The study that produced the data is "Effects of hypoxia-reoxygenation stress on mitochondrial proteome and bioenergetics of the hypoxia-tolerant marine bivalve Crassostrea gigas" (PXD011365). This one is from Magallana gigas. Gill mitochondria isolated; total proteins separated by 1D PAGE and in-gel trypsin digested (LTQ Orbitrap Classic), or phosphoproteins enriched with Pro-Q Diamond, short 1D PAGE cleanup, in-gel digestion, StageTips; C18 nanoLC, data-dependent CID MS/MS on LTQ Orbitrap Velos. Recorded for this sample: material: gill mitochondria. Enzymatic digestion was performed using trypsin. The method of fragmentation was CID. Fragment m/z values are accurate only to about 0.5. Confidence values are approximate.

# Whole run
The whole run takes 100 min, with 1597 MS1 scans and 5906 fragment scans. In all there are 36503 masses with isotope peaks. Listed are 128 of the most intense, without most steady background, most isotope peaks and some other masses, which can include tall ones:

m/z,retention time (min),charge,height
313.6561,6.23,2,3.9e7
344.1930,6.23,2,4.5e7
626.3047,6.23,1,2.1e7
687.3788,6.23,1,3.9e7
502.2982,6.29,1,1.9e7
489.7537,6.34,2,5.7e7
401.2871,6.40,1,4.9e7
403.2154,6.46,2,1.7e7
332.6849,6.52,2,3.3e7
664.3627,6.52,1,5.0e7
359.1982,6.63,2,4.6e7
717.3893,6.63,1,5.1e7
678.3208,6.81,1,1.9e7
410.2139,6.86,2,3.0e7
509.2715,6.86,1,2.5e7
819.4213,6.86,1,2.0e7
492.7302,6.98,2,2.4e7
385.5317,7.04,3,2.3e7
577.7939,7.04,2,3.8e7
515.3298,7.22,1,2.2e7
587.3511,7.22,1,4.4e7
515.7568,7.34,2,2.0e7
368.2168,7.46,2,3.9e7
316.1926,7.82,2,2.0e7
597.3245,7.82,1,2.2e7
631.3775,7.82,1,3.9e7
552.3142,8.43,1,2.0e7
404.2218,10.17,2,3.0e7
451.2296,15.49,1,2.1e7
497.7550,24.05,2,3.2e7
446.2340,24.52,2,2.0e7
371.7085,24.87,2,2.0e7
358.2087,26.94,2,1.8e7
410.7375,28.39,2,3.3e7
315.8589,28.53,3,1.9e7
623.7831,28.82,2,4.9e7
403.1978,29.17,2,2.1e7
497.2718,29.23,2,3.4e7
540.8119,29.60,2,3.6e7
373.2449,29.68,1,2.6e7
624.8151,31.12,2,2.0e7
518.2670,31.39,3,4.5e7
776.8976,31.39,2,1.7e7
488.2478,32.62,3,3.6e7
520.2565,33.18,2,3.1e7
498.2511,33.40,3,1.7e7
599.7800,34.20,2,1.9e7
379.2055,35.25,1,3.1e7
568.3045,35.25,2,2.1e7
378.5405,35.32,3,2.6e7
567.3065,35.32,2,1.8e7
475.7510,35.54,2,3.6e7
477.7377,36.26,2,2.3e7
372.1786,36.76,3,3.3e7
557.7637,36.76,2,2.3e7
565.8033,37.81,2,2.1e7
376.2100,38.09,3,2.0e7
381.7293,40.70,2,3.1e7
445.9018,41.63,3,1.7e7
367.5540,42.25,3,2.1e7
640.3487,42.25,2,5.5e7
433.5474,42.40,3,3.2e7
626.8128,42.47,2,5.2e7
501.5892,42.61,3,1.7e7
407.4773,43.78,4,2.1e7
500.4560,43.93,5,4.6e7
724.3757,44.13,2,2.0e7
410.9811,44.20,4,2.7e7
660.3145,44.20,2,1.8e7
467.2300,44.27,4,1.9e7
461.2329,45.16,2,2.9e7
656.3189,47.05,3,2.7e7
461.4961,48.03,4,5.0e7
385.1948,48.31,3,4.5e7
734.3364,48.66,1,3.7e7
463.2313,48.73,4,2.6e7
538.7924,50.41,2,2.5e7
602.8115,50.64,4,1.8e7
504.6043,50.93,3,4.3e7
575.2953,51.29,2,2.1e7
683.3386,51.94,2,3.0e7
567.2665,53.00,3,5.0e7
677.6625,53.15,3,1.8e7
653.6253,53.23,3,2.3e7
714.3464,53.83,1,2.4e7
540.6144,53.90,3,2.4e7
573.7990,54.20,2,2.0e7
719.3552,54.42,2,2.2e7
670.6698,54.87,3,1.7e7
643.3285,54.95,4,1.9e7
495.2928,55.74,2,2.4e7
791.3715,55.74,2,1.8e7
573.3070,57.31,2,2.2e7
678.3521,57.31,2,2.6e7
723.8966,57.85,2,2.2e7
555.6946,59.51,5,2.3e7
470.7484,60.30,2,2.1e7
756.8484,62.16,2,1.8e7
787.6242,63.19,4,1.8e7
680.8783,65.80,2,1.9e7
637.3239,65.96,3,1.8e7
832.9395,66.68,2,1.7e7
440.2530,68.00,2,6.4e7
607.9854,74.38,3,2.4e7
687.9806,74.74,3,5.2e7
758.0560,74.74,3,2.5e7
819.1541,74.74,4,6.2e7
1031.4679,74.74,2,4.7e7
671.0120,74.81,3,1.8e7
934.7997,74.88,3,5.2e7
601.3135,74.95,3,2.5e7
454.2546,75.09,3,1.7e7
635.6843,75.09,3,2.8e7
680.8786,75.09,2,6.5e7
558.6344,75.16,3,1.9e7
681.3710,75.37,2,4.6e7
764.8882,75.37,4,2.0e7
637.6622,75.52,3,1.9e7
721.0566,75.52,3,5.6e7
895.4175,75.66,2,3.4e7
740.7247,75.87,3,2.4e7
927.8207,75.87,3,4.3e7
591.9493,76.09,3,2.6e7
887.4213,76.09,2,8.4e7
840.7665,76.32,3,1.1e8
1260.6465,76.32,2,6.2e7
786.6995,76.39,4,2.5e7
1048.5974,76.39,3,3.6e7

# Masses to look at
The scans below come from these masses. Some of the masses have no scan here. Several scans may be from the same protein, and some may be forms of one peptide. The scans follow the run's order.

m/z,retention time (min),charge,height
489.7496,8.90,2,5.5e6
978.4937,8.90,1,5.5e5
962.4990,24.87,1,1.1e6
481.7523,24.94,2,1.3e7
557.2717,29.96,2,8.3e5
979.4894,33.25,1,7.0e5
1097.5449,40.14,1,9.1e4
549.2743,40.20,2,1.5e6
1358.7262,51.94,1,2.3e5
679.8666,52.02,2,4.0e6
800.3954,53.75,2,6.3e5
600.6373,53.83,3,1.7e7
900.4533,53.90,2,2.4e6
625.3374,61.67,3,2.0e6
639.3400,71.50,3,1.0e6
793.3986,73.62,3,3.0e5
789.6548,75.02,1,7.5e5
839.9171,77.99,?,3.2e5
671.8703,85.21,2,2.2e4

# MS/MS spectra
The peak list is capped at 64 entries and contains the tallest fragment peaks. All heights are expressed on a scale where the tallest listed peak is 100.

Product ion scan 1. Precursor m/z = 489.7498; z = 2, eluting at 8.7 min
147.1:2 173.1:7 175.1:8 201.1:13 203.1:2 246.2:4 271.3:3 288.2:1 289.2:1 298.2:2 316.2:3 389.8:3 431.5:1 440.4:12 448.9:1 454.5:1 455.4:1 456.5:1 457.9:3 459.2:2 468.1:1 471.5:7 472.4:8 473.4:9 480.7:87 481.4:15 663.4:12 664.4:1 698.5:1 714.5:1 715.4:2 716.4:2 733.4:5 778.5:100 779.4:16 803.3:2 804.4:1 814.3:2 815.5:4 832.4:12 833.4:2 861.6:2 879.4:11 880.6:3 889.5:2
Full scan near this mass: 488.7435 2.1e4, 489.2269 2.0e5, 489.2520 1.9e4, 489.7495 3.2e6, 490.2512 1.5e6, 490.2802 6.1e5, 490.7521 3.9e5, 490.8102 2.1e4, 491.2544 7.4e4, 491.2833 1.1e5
Assigned peaks: {"147.1": "y1+", "173.1": "a2+", "201.1": "b2+", "246.2": "y2+", "298.2": "b3-H2O+", "316.2": "b3+", "389.8": "y7++", "440.4": "y8++", "459.2": "y4+", "480.7": "prec-H2O++", "663.4": "y6+", "664.4": "y6+ isotope", "733.4": "b7+", "778.5": "y7+", "779.4": "y7+ isotope", "814.3": "b8-H2O+", "815.5": "b8-NH3+", "832.4": "b8+", "833.4": "b8+ isotope", "879.4": "y8+", "880.6": "y8+ isotope"}
Best candidate: VTDGM[Oxidation]NVVK, probability 0.99
Source protein: Peptidyl-prolyl cis-trans isomerase (A0A8W8N8J6, Magallana gigas)

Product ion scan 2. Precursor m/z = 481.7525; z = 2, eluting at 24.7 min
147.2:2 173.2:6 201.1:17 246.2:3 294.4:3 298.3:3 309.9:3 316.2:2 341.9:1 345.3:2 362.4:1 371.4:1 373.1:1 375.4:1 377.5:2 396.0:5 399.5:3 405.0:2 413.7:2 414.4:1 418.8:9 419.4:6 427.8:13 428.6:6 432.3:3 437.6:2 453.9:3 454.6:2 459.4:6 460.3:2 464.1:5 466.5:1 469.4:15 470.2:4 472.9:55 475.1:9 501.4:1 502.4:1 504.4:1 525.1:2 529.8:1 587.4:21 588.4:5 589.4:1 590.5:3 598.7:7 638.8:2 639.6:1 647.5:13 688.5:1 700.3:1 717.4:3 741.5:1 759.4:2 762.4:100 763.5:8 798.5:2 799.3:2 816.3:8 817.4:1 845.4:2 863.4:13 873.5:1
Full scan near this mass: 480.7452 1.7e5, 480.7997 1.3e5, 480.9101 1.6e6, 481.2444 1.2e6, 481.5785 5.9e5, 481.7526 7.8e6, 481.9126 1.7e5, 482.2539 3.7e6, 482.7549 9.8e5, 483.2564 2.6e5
Against scan 1, the neutral mass is about 15.99 Da lighter. The peaks in common include scan 1's b2+, b3+, y1+, y2+ and y4+. Shifted by that mass: that scan's b7+ to 717.4, b8+ to 816.3, y6+ to 647.5, y7+ to 762.4, y8+ to 863.4.
Assigned peaks: {"147.2": "y1+", "173.2": "a2+", "201.1": "b2+", "246.2": "y2+", "298.3": "b3-H2O+", "316.2": "b3+", "345.3": "y3+", "432.3": "y8++", "459.4": "y4+", "460.3": "y4+ isotope", "472.9": "prec-H2O++", "590.5": "y5+", "647.5": "y6+", "717.4": "b7+", "762.4": "y7+", "763.5": "y7+ isotope", "799.3": "b8-NH3+", "816.3": "b8+", "817.4": "b8+ isotope", "863.4": "y8+"}
Best candidate: VTDGMNVVK, probability 0.99
Source protein: Peptidyl-prolyl cis-trans isomerase (A0A8W8N8J6, Magallana gigas)

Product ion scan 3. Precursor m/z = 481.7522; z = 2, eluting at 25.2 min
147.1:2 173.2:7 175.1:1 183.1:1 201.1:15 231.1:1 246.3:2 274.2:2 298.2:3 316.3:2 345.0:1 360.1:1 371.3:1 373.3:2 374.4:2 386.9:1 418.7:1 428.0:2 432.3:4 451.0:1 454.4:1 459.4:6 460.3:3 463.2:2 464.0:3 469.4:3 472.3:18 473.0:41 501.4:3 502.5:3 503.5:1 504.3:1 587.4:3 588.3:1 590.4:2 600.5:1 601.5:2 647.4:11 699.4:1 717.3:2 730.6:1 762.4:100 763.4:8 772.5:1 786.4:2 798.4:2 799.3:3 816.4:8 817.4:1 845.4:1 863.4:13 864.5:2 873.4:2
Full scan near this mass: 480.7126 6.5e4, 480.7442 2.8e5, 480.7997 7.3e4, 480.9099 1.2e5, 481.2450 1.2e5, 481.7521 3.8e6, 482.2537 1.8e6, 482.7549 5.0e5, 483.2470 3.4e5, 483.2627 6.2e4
Same precursor as scan 2 and at about the same time. Recurring here: scan 2's y1+, y2+, y4+, y5+, y6+, y7+, y8+ and y8++.
Assigned peaks: {"147.1": "y1+", "173.2": "a2+", "201.1": "b2+", "246.3": "y2+", "298.2": "b3-H2O+", "432.3": "y8++", "459.4": "y4+", "473.0": "prec-H2O++", "590.4": "y5+", "647.4": "y6+", "717.3": "b7+", "762.4": "y7+", "763.4": "y7+ isotope", "799.3": "b8-NH3+", "816.4": "b8+", "817.4": "b8+ isotope", "863.4": "y8+", "864.5": "y8+ isotope"}
Best candidate: VTDGMNVVK, probability 0.99
Source protein: Peptidyl-prolyl cis-trans isomerase (A0A8W8N8J6, Magallana gigas)

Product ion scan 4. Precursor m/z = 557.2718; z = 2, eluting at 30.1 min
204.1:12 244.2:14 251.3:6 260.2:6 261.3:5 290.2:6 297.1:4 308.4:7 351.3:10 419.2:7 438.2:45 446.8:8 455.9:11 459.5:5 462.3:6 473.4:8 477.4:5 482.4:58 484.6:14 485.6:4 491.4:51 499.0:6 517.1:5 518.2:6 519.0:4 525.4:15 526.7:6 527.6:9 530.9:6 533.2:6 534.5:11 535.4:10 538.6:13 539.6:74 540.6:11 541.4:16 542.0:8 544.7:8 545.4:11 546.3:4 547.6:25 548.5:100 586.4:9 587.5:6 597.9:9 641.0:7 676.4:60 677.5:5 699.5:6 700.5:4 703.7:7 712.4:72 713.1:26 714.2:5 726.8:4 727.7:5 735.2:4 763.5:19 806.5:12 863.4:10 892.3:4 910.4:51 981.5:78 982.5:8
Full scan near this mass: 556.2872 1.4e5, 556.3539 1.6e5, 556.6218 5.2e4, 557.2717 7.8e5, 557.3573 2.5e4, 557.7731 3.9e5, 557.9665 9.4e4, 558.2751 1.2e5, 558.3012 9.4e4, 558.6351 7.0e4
Assigned peaks: {"204.1": "y2+", "251.3": "b2+", "290.2": "b3-H2O+", "351.3": "y3+", "438.2": "y4+", "455.9": "b9++", "462.3": "b5+", "491.4": "b10++", "533.2": "y5-H2O+", "545.4": "b6-H2O+", "546.3": "b6-H2O+ isotope", "548.5": "prec-H2O++", "676.4": "b7+", "677.5": "b7+ isotope", "763.5": "b8+", "806.5": "y8+", "863.4": "y9+", "910.4": "b9+", "981.5": "b10+", "982.5": "b10+ isotope"}
Best candidate: HLGPGTLSM[Oxidation]AN, probability 0.99
Source protein: Peptidyl-prolyl cis-trans isomerase (A0A8W8N8J6, Magallana gigas)

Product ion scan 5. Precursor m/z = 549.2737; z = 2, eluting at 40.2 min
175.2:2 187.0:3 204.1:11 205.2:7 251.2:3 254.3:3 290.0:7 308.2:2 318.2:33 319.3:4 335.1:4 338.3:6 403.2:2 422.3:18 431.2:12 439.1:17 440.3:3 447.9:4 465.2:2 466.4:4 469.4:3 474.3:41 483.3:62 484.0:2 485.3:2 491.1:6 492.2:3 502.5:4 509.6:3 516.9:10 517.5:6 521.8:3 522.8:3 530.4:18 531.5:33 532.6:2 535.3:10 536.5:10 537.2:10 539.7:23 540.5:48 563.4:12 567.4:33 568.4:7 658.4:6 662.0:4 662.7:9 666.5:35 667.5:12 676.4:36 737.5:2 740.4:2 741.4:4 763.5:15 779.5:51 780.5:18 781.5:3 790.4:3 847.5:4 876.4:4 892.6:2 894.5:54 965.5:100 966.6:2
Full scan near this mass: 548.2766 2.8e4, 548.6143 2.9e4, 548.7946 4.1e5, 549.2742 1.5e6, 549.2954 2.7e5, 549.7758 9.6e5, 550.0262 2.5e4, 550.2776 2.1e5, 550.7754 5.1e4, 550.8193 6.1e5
Relative to scan 4, this peptide measures about 16.00 Da lighter. Recurring here: scan 4's b2+, b7+, b8+ and y2+. Shifted by that mass, divided by the ion's charge: scan 4's b9+ to 894.5, b10+ to 965.5, b10++ to 483.3, y3+ to 335.1, y4+ to 422.3.
Assigned peaks: {"187.0": "y2-NH3+", "204.1": "y2+", "251.2": "b2+", "308.2": "b3+", "335.1": "y3+", "422.3": "y4+", "483.3": "b10++", "535.3": "y5+", "540.5": "prec-H2O++", "563.4": "b6+", "658.4": "b7-H2O+", "676.4": "b7+", "763.5": "b8+", "790.4": "y8+", "847.5": "y9+", "876.4": "b9-H2O+", "894.5": "b9+", "965.5": "b10+", "966.6": "b10+ isotope"}
Best candidate: HLGPGTLSMAN, probability 0.99
Source protein: Peptidyl-prolyl cis-trans isomerase (A0A8W8N8J6, Magallana gigas)

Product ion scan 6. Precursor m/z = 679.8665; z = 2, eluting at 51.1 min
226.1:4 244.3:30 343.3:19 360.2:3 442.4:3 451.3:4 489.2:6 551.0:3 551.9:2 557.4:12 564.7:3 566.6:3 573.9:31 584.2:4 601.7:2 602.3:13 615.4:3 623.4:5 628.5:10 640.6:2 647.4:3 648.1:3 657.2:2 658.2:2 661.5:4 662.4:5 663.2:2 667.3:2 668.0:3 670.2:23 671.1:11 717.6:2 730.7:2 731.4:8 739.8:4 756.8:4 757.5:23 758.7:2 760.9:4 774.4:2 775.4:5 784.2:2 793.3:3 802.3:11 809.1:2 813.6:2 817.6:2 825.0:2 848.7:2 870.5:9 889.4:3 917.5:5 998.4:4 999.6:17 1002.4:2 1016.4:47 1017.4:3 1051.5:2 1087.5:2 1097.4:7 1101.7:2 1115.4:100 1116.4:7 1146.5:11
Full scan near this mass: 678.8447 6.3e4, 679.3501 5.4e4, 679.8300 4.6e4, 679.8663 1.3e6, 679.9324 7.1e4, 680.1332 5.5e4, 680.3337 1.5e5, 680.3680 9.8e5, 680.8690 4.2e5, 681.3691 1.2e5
Assigned peaks: {"244.3": "y2+", "343.3": "y3+", "360.2": "b3+", "442.4": "y4+", "489.2": "b4+", "557.4": "y5+", "573.9": "y10++", "602.3": "b5+", "623.4": "y11++", "628.5": "y6+", "731.4": "b6+", "757.5": "y7+", "774.4": "a7+", "802.3": "b7+", "870.5": "y8+", "917.5": "b8+", "999.6": "y9+", "1016.4": "b9+", "1017.4": "b9+ isotope", "1146.5": "y10+"}
Best candidate: IVM[Oxidation]ELEADVVPK, probability 0.99
Source protein: Peptidyl-prolyl cis-trans isomerase (A0A8W8N8J6, Magallana gigas)

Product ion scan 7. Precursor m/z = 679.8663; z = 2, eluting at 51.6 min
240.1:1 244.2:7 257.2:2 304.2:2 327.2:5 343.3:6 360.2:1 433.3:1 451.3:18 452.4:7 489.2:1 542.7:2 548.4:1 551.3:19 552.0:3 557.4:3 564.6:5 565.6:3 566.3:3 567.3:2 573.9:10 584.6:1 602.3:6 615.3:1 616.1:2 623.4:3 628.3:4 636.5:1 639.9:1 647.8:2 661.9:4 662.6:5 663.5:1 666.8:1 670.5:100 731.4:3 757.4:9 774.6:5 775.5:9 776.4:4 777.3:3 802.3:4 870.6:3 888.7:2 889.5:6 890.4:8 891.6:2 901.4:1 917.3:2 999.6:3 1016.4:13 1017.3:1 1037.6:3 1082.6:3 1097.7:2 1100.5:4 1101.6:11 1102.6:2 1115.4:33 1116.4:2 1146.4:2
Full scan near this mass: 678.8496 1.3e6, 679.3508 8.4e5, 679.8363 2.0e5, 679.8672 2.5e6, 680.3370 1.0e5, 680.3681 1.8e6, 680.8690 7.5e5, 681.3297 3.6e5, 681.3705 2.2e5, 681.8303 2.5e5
Same precursor as scan 6 and at about the same time. Recurring here: scan 6's y3+, y5+, y6+, y7+, y8+, y9+, y10++ and y11++.
Assigned peaks: {"244.2": "y2+", "343.3": "y3+", "489.2": "b4+", "557.4": "y5+", "573.9": "y10++", "602.3": "b5+", "623.4": "y11++", "628.3": "y6+", "670.5": "prec-H2O++", "731.4": "b6+", "757.4": "y7+", "802.3": "b7+", "870.6": "y8+", "889.5": "a8+", "917.3": "b8+", "999.6": "y9+", "1016.4": "b9+", "1017.3": "b9+ isotope", "1115.4": "b10+", "1116.4": "b10+ isotope"}
Best candidate: IVM[Oxidation]ELEADVVPK, probability 0.99
Source protein: Peptidyl-prolyl cis-trans isomerase (A0A8W8N8J6, Magallana gigas)

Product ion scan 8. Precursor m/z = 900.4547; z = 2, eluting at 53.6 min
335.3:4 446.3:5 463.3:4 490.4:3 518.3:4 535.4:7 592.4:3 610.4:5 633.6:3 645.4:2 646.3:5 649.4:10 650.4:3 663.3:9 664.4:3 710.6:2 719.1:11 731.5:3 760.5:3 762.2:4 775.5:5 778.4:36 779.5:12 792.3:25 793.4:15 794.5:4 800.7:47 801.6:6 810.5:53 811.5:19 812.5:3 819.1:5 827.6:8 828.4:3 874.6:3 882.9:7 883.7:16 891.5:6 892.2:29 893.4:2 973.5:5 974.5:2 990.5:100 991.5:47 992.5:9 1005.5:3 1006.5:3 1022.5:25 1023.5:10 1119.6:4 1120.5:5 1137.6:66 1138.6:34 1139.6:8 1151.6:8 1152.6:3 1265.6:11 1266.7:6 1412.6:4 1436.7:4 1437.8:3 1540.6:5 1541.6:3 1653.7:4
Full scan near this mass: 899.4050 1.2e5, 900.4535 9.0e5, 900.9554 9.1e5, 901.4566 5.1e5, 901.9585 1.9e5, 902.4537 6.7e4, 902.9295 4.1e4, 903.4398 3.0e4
Assigned peaks: {"535.4": "y4+", "645.4": "b6-H2O+", "646.3": "b6-NH3+", "649.4": "y5+", "650.4": "y5+ isotope", "663.3": "b6+", "664.4": "b6+ isotope", "719.1": "y12++", "778.4": "y6+", "779.5": "y6+ isotope", "792.3": "b7-H2O+", "800.7": "y13++", "810.5": "b7+", "811.5": "b7+ isotope", "827.6": "b14++", "891.5": "prec-H2O++", "973.5": "y8-NH3+", "974.5": "y8-NH3+ isotope", "990.5": "y8+", "991.5": "y8+ isotope", "1005.5": "b9-NH3+", "1022.5": "b9+", "1023.5": "b9+ isotope", "1119.6": "y9-H2O+", "1120.5": "y9-NH3+", "1137.6": "y9+", "1138.6": "y9+ isotope", "1151.6": "b10+", "1152.6": "b10+ isotope", "1265.6": "y10+ or b11+", "1412.6": "b12+", "1436.7": "y12+", "1437.8": "y12+ isotope", "1540.6": "b13+", "1541.6": "b13+ isotope", "1653.7": "b14+"}
Best candidate: SIYGNKFPDENFQLK, probability 0.99
Source protein: Peptidyl-prolyl cis-trans isomerase (A0A8W8N8J6, Magallana gigas)

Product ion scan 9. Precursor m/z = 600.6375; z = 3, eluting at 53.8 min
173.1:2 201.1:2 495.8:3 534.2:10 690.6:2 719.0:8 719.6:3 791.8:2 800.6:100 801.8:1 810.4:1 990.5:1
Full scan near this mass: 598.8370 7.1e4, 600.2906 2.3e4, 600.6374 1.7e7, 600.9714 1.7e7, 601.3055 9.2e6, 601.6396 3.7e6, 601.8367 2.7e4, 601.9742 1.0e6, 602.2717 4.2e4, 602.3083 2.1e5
Same neutral mass as scan 8, at another charge and at about the same time. Shared peaks include that scan's b7+, y8+, y12++ and y13++.
Assigned peaks: {"173.1": "a2+", "201.1": "b2+", "495.8": "y8++", "534.2": "y13+++", "719.0": "y12++", "800.6": "y13++", "810.4": "b7+", "990.5": "y8+"}
Best candidate: SIYGNKFPDENFQLK, probability 0.90
Source protein: Peptidyl-prolyl cis-trans isomerase (A0A8W8N8J6, Magallana gigas)

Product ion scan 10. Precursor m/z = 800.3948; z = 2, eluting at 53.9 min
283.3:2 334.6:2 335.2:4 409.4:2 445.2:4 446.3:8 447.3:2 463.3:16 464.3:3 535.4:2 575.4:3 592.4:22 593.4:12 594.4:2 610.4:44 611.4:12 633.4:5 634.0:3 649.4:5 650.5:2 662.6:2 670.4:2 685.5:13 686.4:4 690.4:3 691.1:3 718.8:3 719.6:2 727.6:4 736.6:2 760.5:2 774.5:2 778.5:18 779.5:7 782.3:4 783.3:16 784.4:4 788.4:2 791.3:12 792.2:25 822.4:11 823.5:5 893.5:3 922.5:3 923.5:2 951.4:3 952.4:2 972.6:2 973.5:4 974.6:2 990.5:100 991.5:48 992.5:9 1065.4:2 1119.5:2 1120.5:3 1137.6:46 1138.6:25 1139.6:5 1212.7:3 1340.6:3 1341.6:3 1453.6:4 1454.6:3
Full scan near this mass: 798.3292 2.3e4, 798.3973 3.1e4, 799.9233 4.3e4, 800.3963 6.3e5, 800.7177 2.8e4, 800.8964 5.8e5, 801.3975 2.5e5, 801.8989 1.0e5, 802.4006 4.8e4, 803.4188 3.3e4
Relative to scan 8, this peptide measures about 200.12 Da lighter. Shared peaks include scan 8's y4+, y5+, y6+, y8+ and y9+. Moved by the same mass: that scan's b6+ to 463.3 (b4+ here), b7+ to 610.4 (b5+ here), b9+ to 822.4 (b7+ here), b10+ to 951.4 (b8+ here), b12+ to 1212.7 (b10+ here).
Assigned peaks: {"335.2": "b3+", "445.2": "b4-H2O+", "446.3": "b4-NH3+", "463.3": "b4+", "464.3": "b4+ isotope", "535.4": "y4+", "592.4": "b5-H2O+", "610.4": "b5+", "611.4": "b5+ isotope", "633.4": "y10++", "649.4": "y5+", "650.5": "y5+ isotope", "760.5": "y6-H2O+", "778.5": "y6+", "779.5": "y6+ isotope", "791.3": "prec-H2O++", "792.2": "prec-NH3++", "822.4": "b7+", "823.5": "b7+ isotope", "893.5": "y7+", "951.4": "b8+", "952.4": "b8+ isotope", "972.6": "y8-H2O+", "973.5": "y8-NH3+", "974.6": "y8-NH3+ isotope", "990.5": "y8+", "991.5": "y8+ isotope", "1119.5": "y9-H2O+", "1120.5": "y9-NH3+", "1137.6": "y9+", "1138.6": "y9+ isotope", "1212.7": "b10+", "1340.6": "b11+", "1453.6": "b12+", "1454.6": "b12+ isotope"}
Best candidate: YGNKFPDENFQLK, probability 0.99
Source protein: Peptidyl-prolyl cis-trans isomerase (A0A8W8N8J6, Magallana gigas)

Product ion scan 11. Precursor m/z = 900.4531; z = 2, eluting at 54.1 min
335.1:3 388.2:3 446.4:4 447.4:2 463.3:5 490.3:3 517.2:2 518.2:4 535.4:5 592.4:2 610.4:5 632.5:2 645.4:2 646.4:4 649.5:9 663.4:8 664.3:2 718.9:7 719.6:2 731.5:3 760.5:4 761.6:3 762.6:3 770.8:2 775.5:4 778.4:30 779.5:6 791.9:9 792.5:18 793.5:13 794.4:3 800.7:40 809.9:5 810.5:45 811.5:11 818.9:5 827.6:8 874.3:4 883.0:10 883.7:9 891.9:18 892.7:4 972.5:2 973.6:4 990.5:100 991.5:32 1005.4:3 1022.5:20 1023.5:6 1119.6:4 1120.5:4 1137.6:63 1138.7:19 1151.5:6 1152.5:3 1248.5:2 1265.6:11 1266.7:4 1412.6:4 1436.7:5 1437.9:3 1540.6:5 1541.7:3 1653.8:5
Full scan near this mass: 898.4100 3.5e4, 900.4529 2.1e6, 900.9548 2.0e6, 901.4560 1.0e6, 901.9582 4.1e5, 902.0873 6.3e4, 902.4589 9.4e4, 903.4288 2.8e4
The same neutral mass as scan 9, at another charge and at about the same time. The peaks in common include scan 9's b7+, y8+, y12++ and y13++.
Assigned peaks: {"388.2": "y3+", "517.2": "b5-H2O+", "518.2": "b5-NH3+", "632.5": "y5-NH3+", "645.4": "b6-H2O+", "646.4": "b6-NH3+", "649.5": "y5+", "663.4": "b6+", "664.3": "b6+ isotope", "718.9": "y12++", "760.5": "y6-H2O+", "778.4": "y6+", "779.5": "y6+ isotope", "791.9": "y13-H2O++ or y13-NH3++", "792.5": "b7-H2O+", "800.7": "y13++", "810.5": "b7+", "811.5": "b7+ isotope", "827.6": "b14++", "972.5": "y8-H2O+", "973.6": "y8-NH3+", "990.5": "y8+", "991.5": "y8+ isotope", "1005.4": "b9-NH3+", "1022.5": "b9+", "1023.5": "b9+ isotope", "1119.6": "y9-H2O+", "1137.6": "y9+", "1138.7": "y9+ isotope", "1151.5": "b10+", "1152.5": "b10+ isotope", "1265.6": "b11+", "1266.7": "b11+ isotope", "1412.6": "b12+", "1436.7": "y12+", "1437.9": "y12+ isotope", "1540.6": "b13+", "1541.7": "b13+ isotope", "1653.8": "b14+"}
Best candidate: SIYGNKFPDENFQLK, probability 0.99
Source protein: Peptidyl-prolyl cis-trans isomerase (A0A8W8N8J6, Magallana gigas)

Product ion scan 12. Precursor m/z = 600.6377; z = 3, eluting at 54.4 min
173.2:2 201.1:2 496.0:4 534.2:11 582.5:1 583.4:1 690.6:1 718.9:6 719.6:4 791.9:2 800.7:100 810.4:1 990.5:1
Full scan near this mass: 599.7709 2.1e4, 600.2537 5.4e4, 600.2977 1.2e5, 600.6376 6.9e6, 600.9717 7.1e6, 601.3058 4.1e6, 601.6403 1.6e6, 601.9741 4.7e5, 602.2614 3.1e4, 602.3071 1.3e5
Same neutral mass as scan 11, in a different charge state and at about the same time. Shared peaks include that scan's b7+, y8+, y12++ and y13++.
Assigned peaks: {"201.1": "b2+", "496.0": "y8++", "534.2": "y13+++", "718.9": "y12++", "800.7": "y13++", "810.4": "b7+", "990.5": "y8+"}
Best candidate: SIYGNKFPDENFQLK, probability 0.90
Source protein: Peptidyl-prolyl cis-trans isomerase (A0A8W8N8J6, Magallana gigas)

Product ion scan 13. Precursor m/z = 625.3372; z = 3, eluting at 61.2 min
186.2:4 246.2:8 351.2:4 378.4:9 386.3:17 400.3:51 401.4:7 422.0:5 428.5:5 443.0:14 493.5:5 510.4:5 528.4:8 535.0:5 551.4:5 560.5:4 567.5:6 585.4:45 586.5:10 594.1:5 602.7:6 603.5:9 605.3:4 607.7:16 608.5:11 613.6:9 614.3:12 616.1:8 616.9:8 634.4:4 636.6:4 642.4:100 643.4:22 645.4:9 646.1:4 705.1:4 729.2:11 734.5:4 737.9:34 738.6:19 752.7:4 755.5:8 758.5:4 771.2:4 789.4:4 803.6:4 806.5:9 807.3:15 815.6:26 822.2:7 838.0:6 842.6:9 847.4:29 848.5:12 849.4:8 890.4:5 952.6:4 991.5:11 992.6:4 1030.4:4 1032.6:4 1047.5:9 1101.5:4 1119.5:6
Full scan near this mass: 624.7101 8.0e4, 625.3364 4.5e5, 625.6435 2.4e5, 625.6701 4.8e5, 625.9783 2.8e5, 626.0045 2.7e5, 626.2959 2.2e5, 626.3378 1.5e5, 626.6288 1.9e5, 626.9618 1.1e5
Assigned peaks: {"186.2": "b2+", "378.4": "y8++", "400.3": "y4+", "401.4": "y4+ isotope", "422.0": "y9++", "528.4": "y5+", "560.5": "b10++", "567.5": "y6-H2O+", "585.4": "y6+", "586.5": "y6+ isotope", "642.4": "y7+", "643.4": "y7+ isotope", "645.4": "b12++", "729.2": "b14-H2O++", "737.9": "b14++", "755.5": "y8+", "822.2": "b16++", "842.6": "y9+", "1032.6": "b9+", "1119.5": "b10+"}
Best candidate: GKPQVFFDISIGGQPAGR, probability 0.99
Source protein: Peptidyl-prolyl cis-trans isomerase (A0A8W8N8J6, Magallana gigas)

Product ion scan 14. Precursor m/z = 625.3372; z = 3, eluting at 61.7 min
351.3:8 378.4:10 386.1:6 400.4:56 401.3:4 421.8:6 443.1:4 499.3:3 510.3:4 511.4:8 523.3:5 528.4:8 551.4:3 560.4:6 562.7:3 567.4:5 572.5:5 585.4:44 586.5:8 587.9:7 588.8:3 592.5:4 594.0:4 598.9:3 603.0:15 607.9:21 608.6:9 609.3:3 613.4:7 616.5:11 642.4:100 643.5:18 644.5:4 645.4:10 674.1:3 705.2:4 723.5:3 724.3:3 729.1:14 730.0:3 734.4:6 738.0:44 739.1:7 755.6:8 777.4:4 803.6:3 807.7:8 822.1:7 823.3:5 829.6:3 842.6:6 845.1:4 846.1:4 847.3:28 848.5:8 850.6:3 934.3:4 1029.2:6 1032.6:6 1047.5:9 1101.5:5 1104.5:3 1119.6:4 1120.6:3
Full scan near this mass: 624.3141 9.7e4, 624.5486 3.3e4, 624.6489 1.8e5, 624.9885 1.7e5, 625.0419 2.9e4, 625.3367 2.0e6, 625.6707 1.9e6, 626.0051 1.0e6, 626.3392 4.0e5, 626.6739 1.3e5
Same precursor as scan 13. Shared peaks include that scan's b16++, y4+, y5+, y6+, y7+, y8+, y8++ and y9+.
Assigned peaks: {"378.4": "y8++", "400.4": "y4+", "401.3": "y4+ isotope", "511.4": "y5-NH3+", "528.4": "y5+", "560.4": "b10++", "567.4": "y6-H2O+", "585.4": "y6+", "586.5": "y6+ isotope", "607.9": "b11-H2O++", "642.4": "y7+", "643.5": "y7+ isotope", "645.4": "b12++", "729.1": "b14-H2O++", "738.0": "b14++", "755.6": "y8+", "822.1": "b16++", "842.6": "y9+", "845.1": "y16++", "850.6": "b17++", "1032.6": "b9+", "1119.6": "b10+", "1120.6": "b10+ isotope"}
Best candidate: GKPQVFFDISIGGQPAGR, probability 0.99
Source protein: Peptidyl-prolyl cis-trans isomerase (A0A8W8N8J6, Magallana gigas)

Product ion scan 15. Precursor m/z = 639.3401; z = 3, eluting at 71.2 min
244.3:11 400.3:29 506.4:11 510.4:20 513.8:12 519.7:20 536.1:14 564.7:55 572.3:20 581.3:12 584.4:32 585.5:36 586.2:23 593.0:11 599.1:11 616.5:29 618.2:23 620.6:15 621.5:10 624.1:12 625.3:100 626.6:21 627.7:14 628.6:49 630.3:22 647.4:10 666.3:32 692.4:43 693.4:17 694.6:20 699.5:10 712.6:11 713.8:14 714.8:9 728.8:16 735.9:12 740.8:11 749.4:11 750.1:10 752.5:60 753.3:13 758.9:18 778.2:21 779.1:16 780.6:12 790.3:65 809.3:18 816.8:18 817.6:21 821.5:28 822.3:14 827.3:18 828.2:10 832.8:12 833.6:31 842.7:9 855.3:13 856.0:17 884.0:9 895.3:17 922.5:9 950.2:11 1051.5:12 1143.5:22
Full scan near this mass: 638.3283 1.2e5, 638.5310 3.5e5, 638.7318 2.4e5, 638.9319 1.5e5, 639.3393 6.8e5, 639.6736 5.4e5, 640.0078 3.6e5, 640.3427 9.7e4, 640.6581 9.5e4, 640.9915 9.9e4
Relative to scan 13, the neutral mass is about 42.01 Da heavier. The peaks in common include scan 13's y4+ and y6+. Moved by the same mass, divided by the ion's charge: that scan's b10++ to 581.3, b12++ to 666.3, b14++ to 758.9.
Assigned peaks: {"400.3": "y4+", "536.1": "y11++", "581.3": "b10++", "585.5": "y6+", "625.3": "y7-NH3+", "666.3": "b12++", "699.5": "b6+", "750.1": "b14-H2O++", "758.9": "b14++"}
Best candidate: [Acetyl]-GKPQVFFDISIGGQPAGR, probability 0.90
Source protein: Peptidyl-prolyl cis-trans isomerase (A0A8W8N8J6, Magallana gigas)

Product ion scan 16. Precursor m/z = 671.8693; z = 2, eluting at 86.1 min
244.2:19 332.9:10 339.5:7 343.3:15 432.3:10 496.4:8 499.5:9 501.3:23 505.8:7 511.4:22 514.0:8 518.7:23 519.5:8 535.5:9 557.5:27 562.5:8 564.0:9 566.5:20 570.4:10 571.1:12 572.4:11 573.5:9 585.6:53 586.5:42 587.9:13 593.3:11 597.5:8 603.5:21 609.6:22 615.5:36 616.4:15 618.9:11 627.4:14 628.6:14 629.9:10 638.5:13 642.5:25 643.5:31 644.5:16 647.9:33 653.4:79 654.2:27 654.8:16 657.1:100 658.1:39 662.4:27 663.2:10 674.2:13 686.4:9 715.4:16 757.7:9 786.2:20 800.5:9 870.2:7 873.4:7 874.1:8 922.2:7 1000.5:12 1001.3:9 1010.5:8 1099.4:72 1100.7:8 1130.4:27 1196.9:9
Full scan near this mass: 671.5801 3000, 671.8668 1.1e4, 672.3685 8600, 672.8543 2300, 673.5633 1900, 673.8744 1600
Relative to scan 7, the neutral mass is about 15.99 Da lighter. Shared peaks include scan 7's y2+, y3+ and y5+. Moved by the same mass, divided by the ion's charge: scan 7's b6+ to 715.4, b9+ to 1000.5, b10+ to 1099.4, y11++ to 615.5.
Assigned peaks: {"244.2": "y2+", "343.3": "y3+", "557.5": "y5+", "615.5": "y11++", "715.4": "b6+", "873.4": "a8+", "1000.5": "b9+", "1001.3": "b9+ isotope", "1099.4": "b10+", "1130.4": "y10+"}
Best candidate: IVMELEADVVPK, probability 0.99
Source protein: Peptidyl-prolyl cis-trans isomerase (A0A8W8N8J6, Magallana gigas)

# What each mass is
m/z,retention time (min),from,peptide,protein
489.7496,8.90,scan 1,VTDGM[Oxidation]NVVK,Peptidyl-prolyl cis-trans isomerase (A0A8W8N8J6)
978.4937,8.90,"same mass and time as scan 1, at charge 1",VTDGM[Oxidation]NVVK,Peptidyl-prolyl cis-trans isomerase (A0A8W8N8J6)
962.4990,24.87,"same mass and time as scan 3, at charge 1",VTDGMNVVK,Peptidyl-prolyl cis-trans isomerase (A0A8W8N8J6)
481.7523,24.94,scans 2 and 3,VTDGMNVVK,Peptidyl-prolyl cis-trans isomerase (A0A8W8N8J6)
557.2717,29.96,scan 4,HLGPGTLSM[Oxidation]AN,Peptidyl-prolyl cis-trans isomerase (A0A8W8N8J6)
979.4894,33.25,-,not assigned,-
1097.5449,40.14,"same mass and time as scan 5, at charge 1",HLGPGTLSMAN,Peptidyl-prolyl cis-trans isomerase (A0A8W8N8J6)
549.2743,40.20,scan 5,HLGPGTLSMAN,Peptidyl-prolyl cis-trans isomerase (A0A8W8N8J6)
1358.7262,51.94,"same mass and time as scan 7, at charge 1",IVM[Oxidation]ELEADVVPK,Peptidyl-prolyl cis-trans isomerase (A0A8W8N8J6)
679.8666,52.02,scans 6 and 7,IVM[Oxidation]ELEADVVPK,Peptidyl-prolyl cis-trans isomerase (A0A8W8N8J6)
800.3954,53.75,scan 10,YGNKFPDENFQLK,Peptidyl-prolyl cis-trans isomerase (A0A8W8N8J6)
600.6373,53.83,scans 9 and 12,SIYGNKFPDENFQLK,Peptidyl-prolyl cis-trans isomerase (A0A8W8N8J6)
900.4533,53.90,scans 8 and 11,SIYGNKFPDENFQLK,Peptidyl-prolyl cis-trans isomerase (A0A8W8N8J6)
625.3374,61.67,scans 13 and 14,GKPQVFFDISIGGQPAGR,Peptidyl-prolyl cis-trans isomerase (A0A8W8N8J6)
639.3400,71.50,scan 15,[Acetyl]-GKPQVFFDISIGGQPAGR,Peptidyl-prolyl cis-trans isomerase (A0A8W8N8J6)
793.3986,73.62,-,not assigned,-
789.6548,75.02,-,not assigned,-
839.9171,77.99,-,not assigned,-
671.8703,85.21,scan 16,IVMELEADVVPK,Peptidyl-prolyl cis-trans isomerase (A0A8W8N8J6)

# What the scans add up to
- Scans 1, 2, 3, 4, 5, 6, 7, 8, 9, 10, 11, 12, 13, 14, 15 and 16: 6 peptides of Peptidyl-prolyl cis-trans isomerase (A0A8W8N8J6, Magallana gigas). These scans cover residues 2-31, 77-102 and 132-140 of its 164 residues.